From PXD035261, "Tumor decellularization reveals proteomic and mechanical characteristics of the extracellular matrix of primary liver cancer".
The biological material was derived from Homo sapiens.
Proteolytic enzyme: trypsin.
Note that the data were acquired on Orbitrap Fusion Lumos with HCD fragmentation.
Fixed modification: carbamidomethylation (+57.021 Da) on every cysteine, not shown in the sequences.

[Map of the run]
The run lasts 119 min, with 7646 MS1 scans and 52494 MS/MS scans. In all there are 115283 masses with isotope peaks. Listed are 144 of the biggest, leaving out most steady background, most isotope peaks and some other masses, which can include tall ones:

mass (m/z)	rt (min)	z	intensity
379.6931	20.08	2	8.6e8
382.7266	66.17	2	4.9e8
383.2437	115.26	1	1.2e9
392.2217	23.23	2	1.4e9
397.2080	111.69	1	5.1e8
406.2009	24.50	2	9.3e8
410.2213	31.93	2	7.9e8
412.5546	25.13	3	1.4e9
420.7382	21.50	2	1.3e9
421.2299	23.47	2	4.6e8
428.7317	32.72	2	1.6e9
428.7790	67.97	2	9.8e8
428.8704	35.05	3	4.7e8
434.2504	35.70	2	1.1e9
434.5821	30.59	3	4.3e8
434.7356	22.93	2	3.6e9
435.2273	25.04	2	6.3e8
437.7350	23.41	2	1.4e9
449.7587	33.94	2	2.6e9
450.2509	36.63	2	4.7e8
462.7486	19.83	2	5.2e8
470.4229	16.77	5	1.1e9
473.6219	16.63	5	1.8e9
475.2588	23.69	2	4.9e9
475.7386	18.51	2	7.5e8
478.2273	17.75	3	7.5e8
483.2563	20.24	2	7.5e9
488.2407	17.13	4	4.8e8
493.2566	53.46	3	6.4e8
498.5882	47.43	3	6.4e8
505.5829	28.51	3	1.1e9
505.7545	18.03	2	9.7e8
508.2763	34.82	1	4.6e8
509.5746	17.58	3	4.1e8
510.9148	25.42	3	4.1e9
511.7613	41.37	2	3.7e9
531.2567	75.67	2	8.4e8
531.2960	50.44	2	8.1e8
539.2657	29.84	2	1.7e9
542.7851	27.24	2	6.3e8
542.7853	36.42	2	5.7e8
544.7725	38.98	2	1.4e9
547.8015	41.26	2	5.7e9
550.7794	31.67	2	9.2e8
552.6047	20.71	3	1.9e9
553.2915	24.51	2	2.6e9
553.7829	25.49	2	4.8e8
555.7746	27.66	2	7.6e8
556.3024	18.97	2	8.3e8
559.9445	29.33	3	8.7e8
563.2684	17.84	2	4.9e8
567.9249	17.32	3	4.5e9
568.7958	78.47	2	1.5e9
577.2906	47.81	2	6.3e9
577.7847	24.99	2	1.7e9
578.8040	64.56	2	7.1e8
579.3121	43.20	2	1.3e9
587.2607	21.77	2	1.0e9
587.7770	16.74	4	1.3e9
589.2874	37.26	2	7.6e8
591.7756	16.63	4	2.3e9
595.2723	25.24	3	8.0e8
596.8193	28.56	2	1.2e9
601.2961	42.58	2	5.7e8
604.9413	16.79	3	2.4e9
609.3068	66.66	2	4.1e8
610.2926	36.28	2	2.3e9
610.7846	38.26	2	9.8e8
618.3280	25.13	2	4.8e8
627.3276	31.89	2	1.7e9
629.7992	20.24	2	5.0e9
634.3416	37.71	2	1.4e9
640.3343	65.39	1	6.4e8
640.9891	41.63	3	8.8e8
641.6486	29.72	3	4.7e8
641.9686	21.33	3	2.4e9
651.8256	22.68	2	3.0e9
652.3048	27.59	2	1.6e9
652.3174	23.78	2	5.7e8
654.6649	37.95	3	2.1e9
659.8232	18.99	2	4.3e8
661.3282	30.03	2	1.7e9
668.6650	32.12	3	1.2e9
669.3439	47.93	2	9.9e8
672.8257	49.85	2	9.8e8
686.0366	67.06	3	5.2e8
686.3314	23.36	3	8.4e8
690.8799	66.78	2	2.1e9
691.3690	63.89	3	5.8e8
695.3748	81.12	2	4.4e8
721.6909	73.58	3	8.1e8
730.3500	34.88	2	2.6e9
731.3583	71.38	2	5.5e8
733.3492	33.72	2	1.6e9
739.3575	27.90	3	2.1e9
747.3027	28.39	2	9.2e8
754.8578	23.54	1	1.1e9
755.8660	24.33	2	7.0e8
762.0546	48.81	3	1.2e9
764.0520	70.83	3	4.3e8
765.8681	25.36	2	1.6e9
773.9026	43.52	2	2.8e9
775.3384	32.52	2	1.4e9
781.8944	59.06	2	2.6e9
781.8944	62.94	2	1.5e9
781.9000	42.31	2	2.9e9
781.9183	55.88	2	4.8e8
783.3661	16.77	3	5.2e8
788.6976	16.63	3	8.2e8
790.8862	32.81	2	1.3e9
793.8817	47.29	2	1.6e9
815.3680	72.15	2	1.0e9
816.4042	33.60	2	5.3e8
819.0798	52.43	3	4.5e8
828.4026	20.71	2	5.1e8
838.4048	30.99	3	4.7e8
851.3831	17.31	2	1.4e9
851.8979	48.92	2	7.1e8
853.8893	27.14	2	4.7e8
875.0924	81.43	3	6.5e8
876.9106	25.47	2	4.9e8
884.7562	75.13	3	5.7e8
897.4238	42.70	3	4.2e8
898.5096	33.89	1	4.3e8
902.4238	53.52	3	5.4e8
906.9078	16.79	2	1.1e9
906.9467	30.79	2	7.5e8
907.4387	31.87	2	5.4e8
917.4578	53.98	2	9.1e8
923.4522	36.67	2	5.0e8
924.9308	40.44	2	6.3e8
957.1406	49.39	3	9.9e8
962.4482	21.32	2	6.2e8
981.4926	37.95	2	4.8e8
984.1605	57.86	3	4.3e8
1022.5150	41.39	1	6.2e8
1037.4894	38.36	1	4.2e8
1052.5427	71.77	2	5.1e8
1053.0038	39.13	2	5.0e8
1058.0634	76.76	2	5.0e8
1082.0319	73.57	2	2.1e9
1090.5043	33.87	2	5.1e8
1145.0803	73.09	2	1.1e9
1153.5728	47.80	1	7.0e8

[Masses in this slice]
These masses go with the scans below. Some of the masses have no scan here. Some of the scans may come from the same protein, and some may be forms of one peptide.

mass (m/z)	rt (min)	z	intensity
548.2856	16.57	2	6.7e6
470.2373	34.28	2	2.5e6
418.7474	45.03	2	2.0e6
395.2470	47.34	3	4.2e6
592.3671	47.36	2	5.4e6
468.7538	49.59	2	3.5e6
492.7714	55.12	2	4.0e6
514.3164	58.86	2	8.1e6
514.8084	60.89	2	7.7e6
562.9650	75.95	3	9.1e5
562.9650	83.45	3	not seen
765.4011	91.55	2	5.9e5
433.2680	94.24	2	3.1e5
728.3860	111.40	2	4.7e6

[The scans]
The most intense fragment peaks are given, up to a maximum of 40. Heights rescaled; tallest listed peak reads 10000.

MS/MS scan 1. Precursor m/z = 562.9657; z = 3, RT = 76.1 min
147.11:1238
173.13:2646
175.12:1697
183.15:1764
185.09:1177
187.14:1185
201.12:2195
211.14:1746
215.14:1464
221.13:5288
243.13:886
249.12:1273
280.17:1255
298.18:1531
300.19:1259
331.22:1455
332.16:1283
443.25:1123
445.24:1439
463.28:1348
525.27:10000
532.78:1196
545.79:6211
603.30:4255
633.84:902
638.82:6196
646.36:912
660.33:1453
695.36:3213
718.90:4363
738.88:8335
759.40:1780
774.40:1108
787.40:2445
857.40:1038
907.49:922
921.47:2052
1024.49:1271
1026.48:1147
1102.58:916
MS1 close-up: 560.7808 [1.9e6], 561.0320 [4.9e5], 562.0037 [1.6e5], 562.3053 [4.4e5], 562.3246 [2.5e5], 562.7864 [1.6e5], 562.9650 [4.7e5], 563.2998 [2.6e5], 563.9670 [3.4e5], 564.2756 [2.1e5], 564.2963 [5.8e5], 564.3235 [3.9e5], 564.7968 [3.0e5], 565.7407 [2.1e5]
ID: LPSLADFSPAEIN(deam)RR [90%]
Source protein: Carbohydrate sulfotransferase 13 (CHST13, Q8NET6)
Marked peaks: 525.27: y14(3+) | 738.88: y13(2+) | 545.79: y9(2+) | 638.82: y11(2+) | 603.30: y10(2+) | 695.36: y12(2+) | 173.13: int. SL-CO | 787.40: y14(2+) | 201.12: int. SL | 183.15: a2 | 211.14: b2 | 175.12: y1 | 298.18: b3 | 215.14: int. EI-CO | 331.22: y2 | 332.16: int. FSP | 280.17: y4(2+) | 185.09: int. PS | 243.13: int. EI

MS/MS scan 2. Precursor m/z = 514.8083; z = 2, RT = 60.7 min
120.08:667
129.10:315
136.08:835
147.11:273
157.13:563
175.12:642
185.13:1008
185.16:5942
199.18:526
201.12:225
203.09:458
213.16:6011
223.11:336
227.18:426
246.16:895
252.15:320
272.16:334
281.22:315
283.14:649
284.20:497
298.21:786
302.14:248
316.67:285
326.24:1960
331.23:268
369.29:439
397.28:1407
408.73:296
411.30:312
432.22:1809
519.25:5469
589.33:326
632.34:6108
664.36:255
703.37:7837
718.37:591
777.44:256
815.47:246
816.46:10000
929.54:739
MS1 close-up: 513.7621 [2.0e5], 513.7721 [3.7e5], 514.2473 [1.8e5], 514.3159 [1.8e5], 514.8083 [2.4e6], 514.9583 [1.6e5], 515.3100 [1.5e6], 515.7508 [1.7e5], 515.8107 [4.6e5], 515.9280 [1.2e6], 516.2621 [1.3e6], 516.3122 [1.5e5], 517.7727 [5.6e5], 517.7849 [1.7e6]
ID: VLLALSGQ(deam)AR [98%]
Source protein: Carbohydrate sulfotransferase 13 (CHST13, Q8NET6)
Marked peaks: 816.46: y8 | 703.37: y7 | 632.34: y6 | 213.16: b2 | 185.16: a2 | 519.25: y5 | 326.24: b3 | 432.22: y4 | 397.28: b4 | 185.13: int. LA | 246.16: y2 | 298.21: int. LLA | 929.54: y9 | 175.12: y1 | 157.13: int. LA-CO | 199.18: int. LL-CO | 369.29: a4 | 227.18: int. LL | 272.16: int. ALS | 411.30: int. LLAL | 408.73: y8(2+) | 316.67: y6(2+) | 201.12: int. LS

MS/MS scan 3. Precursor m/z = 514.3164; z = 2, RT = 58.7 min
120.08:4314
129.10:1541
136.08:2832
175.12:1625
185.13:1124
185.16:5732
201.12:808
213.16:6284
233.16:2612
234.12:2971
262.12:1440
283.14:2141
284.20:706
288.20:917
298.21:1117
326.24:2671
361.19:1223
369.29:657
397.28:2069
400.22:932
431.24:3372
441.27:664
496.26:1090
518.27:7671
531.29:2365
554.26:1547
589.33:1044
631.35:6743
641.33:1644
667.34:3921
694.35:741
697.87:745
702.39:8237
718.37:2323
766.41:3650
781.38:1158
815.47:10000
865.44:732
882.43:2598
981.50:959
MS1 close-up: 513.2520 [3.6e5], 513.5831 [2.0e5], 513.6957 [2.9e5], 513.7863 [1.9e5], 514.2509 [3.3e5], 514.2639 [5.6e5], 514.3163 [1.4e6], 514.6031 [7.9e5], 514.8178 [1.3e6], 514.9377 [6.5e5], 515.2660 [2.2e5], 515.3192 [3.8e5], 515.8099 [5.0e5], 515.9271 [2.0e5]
Compared with scan 2, this peptide measures about 0.98 Da lighter. The peaks in common include that scan's b2, b3, b4 and y1. Shifted by that mass: that scan's y4 to 431.24, y5 to 518.27, y6 to 631.35, y7 to 702.39, y8 to 815.47.
ID: VLLALSGQAR [99%]
Source protein: Carbohydrate sulfotransferase 13 (CHST13, Q8NET6)
Marked peaks: 815.47: y8 | 702.39: y7 | 518.27: y5 | 631.35: y6 | 213.16: b2 | 185.16: a2 | 431.24: y4 | 326.24: b3 | 397.28: b4 | 175.12: y1 | 185.13: int. LA | 298.21: int. LLA | 201.12: int. LS | 369.29: a4

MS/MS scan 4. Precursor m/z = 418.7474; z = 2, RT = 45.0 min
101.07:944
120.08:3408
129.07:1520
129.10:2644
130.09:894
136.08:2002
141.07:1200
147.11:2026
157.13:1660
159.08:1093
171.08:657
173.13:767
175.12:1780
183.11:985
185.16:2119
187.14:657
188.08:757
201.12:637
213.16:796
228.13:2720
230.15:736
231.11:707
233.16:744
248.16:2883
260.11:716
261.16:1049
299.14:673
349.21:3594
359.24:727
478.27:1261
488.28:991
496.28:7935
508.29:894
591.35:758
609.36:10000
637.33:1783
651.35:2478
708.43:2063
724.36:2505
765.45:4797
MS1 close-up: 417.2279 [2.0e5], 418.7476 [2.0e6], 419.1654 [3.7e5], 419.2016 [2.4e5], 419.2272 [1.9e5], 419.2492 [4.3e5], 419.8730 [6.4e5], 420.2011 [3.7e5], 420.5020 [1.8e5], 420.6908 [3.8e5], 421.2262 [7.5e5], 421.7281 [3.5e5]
ID: AGVIFTTK [99%]
Source protein: C-C motif chemokine 24 (CCL24, O00175)
Marked peaks: 609.36: y5 | 496.28: y4 | 765.45: y7 | 349.21: y3 | 120.08: immonium F | 248.16: y2 | 228.13: b3 | 129.10: y1-H2O | 185.16: int. VI-CO | 708.43: y6 | 147.11: y1 | 129.07: b2 | 478.27: y4-H2O | 261.16: int. IF | 488.28: b5 | 101.07: a2 | 130.09: y1-NH3 | 213.16: int. VI | 591.35: y5-H2O | 233.16: int. IF-CO | 230.15: y2-H2O

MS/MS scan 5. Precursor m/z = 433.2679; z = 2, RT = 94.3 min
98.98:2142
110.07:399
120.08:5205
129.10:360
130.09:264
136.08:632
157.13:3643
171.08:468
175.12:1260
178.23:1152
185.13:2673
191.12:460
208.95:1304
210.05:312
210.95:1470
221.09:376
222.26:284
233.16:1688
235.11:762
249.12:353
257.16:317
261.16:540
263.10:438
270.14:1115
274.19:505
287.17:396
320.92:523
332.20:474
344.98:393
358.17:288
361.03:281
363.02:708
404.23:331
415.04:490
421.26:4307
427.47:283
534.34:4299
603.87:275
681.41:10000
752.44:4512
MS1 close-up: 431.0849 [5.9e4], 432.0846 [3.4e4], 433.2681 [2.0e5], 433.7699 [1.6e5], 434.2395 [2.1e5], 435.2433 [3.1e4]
ID: LAFLFVR [99%]
Source protein: Carbohydrate sulfotransferase 13 (CHST13, Q8NET6)
Marked peaks: 681.41: y5 | 120.08: immonium F | 752.44: y6 | 421.26: y3 | 534.34: y4 | 157.13: a2 | 185.13: b2 | 233.16: int. FL-CO | 175.12: y1 | 261.16: int. FL | 274.19: y2 | 332.20: b3 | 404.23: y3-NH3 | 257.16: y2-NH3

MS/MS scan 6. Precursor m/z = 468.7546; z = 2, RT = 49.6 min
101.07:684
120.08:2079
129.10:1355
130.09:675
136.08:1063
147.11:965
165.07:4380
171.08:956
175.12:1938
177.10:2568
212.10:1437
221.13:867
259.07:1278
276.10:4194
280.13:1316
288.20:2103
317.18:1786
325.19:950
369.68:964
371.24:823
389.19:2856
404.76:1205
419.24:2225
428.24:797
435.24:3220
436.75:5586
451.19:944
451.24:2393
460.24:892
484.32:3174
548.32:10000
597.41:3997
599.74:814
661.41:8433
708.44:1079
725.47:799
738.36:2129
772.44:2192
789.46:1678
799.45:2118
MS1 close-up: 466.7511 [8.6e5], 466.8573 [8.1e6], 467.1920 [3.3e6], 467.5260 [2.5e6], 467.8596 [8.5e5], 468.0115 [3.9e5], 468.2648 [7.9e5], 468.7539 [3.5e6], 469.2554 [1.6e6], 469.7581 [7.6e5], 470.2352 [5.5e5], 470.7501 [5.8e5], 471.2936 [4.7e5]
ID: M(ox)QILM(ox)IR [99%]
Source protein: Vascular endothelial growth factor B (VEGFB, P49765)
Marked peaks: 548.32: y4 | 661.41: y5 | 436.75: precursor-CH4SO(2+) | 276.10: b2 | 597.41: y5-CH4SO | 435.24: y3 | 484.32: y4-CH4SO | 389.19: b3 | 772.44: y6-NH3 | 288.20: y2 | 175.12: y1 | 789.46: y6 | 212.10: b2-CH4SO | 259.07: b2-NH3 | 325.19: b3-CH4SO | 460.24: precursor-NH3(2+) | 371.24: y3-CH4SO | 725.47: y6-CH4SO | 101.07: immonium Q

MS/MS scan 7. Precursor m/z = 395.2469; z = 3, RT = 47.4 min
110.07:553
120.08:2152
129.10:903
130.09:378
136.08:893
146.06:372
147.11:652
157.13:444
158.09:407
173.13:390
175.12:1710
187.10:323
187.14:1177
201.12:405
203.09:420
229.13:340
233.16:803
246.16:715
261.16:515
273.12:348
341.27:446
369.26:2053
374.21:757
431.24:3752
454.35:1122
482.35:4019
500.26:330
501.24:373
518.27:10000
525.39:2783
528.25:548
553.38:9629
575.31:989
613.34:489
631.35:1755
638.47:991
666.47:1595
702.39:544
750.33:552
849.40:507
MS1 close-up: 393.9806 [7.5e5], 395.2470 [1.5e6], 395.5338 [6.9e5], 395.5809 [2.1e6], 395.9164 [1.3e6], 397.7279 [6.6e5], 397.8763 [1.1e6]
Compared with scan 3, this peptide measures about 156.10 Da heavier. The peaks in common include that scan's y1, y4, y5, y6 and y7. Moved by the same mass: scan 3's b2 to 369.26 (b3 here), b3 to 482.35 (b4 here), b4 to 553.38 (b5 here).
ID: RVLLALSGQAR [99%]
Source protein: Carbohydrate sulfotransferase 13 (CHST13, Q8NET6)
Marked peaks: 518.27: y5 | 553.38: b5 | 482.35: b4 | 431.24: y4 | 525.39: a5 | 120.08: b2-NH3(2+) | 369.26: b3 | 631.35: y6 | 175.12: y1 | 666.47: b6 | 454.35: a4 | 638.47: a6 | 233.16: b4-NH3(2+) | 374.21: y3 | 246.16: y2 | 702.39: y7 | 613.34: y6-H2O | 341.27: a3 | 158.09: y1-NH3 | 201.12: int. LS | 173.13: int. LS-CO | 501.24: y5-NH3 | 273.12: int. SGQ | 229.13: y2-NH3 | 500.26: y5-H2O

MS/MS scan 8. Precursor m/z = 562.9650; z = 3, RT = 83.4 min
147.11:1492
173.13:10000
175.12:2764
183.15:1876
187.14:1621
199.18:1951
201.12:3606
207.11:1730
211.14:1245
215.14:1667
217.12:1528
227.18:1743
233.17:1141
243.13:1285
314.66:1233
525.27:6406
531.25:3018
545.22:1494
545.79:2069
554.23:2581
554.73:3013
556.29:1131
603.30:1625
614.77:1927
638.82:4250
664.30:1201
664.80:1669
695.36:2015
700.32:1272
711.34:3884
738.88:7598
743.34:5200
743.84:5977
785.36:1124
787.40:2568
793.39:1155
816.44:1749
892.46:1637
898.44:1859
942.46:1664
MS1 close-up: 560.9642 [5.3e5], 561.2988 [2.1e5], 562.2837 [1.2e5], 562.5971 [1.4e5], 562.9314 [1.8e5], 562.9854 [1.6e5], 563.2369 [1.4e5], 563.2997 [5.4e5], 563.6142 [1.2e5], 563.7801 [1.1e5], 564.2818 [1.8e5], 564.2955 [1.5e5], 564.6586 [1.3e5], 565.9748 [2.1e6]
Same precursor as scan 1, but 7 min later. Recurring here: scan 1's y1, y9(2+), y10(2+), y11(2+), y12(2+), y13(2+), y14(2+) and y14(3+).
ID: LPSLADFSPAEIN(deam)RR [65%]; none of these [35%]
Source protein: Carbohydrate sulfotransferase 13 (CHST13, Q8NET6), if the peptide is right
Marked peaks: 738.88: y13(2+) | 525.27: y14(3+) | 638.82: y11(2+) | 175.12: y1 | 787.40: y14(2+) | 545.79: y9(2+) | 695.36: y12(2+) | 183.15: a2 | 603.30: y10(2+) | 211.14: b2

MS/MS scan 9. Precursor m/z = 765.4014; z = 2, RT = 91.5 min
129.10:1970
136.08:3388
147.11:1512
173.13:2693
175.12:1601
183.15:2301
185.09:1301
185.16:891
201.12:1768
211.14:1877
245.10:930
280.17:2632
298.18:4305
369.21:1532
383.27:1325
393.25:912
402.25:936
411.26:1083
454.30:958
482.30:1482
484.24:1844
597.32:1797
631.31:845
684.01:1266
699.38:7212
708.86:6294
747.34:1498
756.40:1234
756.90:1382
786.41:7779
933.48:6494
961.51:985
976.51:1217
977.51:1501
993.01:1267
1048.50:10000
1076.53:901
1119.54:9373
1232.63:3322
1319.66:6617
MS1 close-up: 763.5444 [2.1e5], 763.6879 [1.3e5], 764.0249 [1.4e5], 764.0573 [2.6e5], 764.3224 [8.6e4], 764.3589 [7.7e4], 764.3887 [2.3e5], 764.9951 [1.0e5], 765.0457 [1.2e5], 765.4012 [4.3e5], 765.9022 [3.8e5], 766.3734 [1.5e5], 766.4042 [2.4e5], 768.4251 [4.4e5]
Compared with scan 1, the neutral mass is about 157.09 Da lighter. Recurring here: that scan's b2, b3 and y1. Shifted by that mass, divided by the ion's charge: that scan's y14(2+) to 708.86 (y13(2+) here).
ID: LPSLADFSPAEINR [99%]
Source protein: Carbohydrate sulfotransferase 13 (CHST13, Q8NET6)
Marked peaks: 1048.50: y9 | 1119.54: y10 | 786.41: y7 | 699.38: y6 | 1319.66: y12 | 933.48: y8 | 708.86: y13(2+) | 298.18: b3 | 1232.63: y11 | 173.13: int. SL-CO | 280.17: b3-H2O | 183.15: a2 | 211.14: b2 | 484.24: int. PSLAD | 597.32: b6 | 201.12: int. SL | 175.12: y1 | 369.21: int. PSLA | 482.30: b5 | 756.90: precursor-H2O(2+) M+1 | 383.27: a4 | 185.09: int. PS | 756.40: precursor-H2O(2+) | 411.26: b4 | 454.30: a5 | 402.25: y3 | 393.25: b4-H2O | 631.31: int. PSLADF

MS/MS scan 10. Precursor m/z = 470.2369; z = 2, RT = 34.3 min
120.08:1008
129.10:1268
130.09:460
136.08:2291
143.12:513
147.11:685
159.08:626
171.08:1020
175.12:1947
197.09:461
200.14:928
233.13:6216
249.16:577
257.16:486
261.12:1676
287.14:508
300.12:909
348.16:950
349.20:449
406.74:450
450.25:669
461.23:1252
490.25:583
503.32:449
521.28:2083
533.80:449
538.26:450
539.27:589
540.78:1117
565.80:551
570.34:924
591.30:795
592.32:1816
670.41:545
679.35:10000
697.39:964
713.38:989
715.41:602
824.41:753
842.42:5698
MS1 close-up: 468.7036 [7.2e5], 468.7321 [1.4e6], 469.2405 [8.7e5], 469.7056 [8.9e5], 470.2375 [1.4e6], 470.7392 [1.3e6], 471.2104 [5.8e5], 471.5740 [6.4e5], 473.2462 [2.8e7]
ID: PYSAAFQR [99%]
Source protein: Carbohydrate sulfotransferase 13 (CHST13, Q8NET6)
Marked peaks: 679.35: y6 | 233.13: a2 | 842.42: y7 | 136.08: immonium Y | 521.28: y4 | 175.12: y1 | 592.32: y5 | 261.12: b2 | 461.23: precursor-H2O(2+) | 120.08: immonium F | 348.16: b3 | 824.41: y7-H2O | 450.25: y3 | 159.08: int. SA

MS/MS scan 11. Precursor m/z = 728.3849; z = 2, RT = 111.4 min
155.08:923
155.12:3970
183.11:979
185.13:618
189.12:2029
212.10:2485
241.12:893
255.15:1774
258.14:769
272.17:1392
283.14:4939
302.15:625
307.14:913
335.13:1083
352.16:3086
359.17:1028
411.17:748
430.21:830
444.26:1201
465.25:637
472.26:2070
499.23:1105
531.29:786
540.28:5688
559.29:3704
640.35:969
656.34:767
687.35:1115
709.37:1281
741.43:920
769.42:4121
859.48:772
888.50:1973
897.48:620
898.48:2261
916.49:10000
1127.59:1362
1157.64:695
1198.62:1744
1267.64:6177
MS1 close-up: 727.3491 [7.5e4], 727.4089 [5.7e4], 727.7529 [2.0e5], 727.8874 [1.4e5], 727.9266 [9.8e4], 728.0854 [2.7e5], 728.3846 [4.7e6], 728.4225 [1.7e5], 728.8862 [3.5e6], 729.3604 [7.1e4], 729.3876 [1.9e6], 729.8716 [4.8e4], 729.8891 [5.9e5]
ID: FAEFLAYLLDPR selected as M+1 [30%]; none of these [70%]
Source protein: Carbohydrate sulfotransferase 13 (CHST13, Q8NET6), if the peptide is right
Marked peaks: 255.15: y2-NH3 | 272.17: y2

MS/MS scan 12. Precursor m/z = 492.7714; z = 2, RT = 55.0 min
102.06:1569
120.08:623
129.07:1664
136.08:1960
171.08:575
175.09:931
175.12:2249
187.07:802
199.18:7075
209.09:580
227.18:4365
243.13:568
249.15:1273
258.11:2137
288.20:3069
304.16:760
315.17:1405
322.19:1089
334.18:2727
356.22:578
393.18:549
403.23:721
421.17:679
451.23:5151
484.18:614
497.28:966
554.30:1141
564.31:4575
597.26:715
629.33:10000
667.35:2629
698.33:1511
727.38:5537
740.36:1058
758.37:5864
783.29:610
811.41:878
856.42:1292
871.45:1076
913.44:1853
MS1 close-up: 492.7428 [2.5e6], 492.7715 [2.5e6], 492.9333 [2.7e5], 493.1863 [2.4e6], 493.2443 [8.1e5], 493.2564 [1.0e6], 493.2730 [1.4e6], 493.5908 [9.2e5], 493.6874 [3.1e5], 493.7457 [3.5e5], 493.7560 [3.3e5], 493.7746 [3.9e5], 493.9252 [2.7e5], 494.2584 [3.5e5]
ID: LLQ(deam)PEDLR [99%]
Source protein: Carbohydrate sulfotransferase 13 (CHST13, Q8NET6) (or a close relative)
Marked peaks: 629.33: y5 | 199.18: a2 | 758.37: y6 | 227.18: b2 | 288.20: y2 | 175.12: y1 | 102.06: immonium E | 315.17: y5(2+) | 871.45: y7 | 740.36: y6-H2O | 403.23: y3 | 356.22: b3 | 243.13: int. LQ(deam)

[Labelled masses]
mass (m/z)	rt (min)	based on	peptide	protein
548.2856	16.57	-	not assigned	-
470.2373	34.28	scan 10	PYSAAFQR	CHST13
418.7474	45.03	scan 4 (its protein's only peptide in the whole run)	AGVIFTTK	CCL24 (rests on one peptide)
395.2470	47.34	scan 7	RVLLALSGQAR	CHST13
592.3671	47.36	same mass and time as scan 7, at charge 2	RVLLALSGQAR	CHST13
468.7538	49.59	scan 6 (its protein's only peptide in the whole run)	M(ox)QILM(ox)IR	VEGFB (rests on one peptide)
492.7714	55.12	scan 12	LLQ(deam)PEDLR	CHST13 (or a close relative)
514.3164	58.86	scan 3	VLLALSGQAR	CHST13
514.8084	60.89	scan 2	VLLALSGQ(deam)AR	CHST13
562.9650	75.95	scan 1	LPSLADFSPAEIN(deam)RR	CHST13
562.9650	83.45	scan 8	LPSLADFSPAEIN(deam)RR (uncertain)	CHST13, if the peptide is right
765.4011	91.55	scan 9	LPSLADFSPAEINR	CHST13
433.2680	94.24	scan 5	LAFLFVR	CHST13
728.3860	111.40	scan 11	FAEFLAYLLDPR selected as M+1 (only a guess)	CHST13, if the peptide is right

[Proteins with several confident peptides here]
- Scans 1, 2, 3, 5, 7, 9, 10 and 12: 7 peptides of Carbohydrate sulfotransferase 13 (CHST13, Q8NET6). These scans cover residues 90-97, 122-132, 149-163, 168-174 and 191-198 of its 341 residues. 1 of the peptides could also come from a close relative. Scans 8 and 11 may belong here too.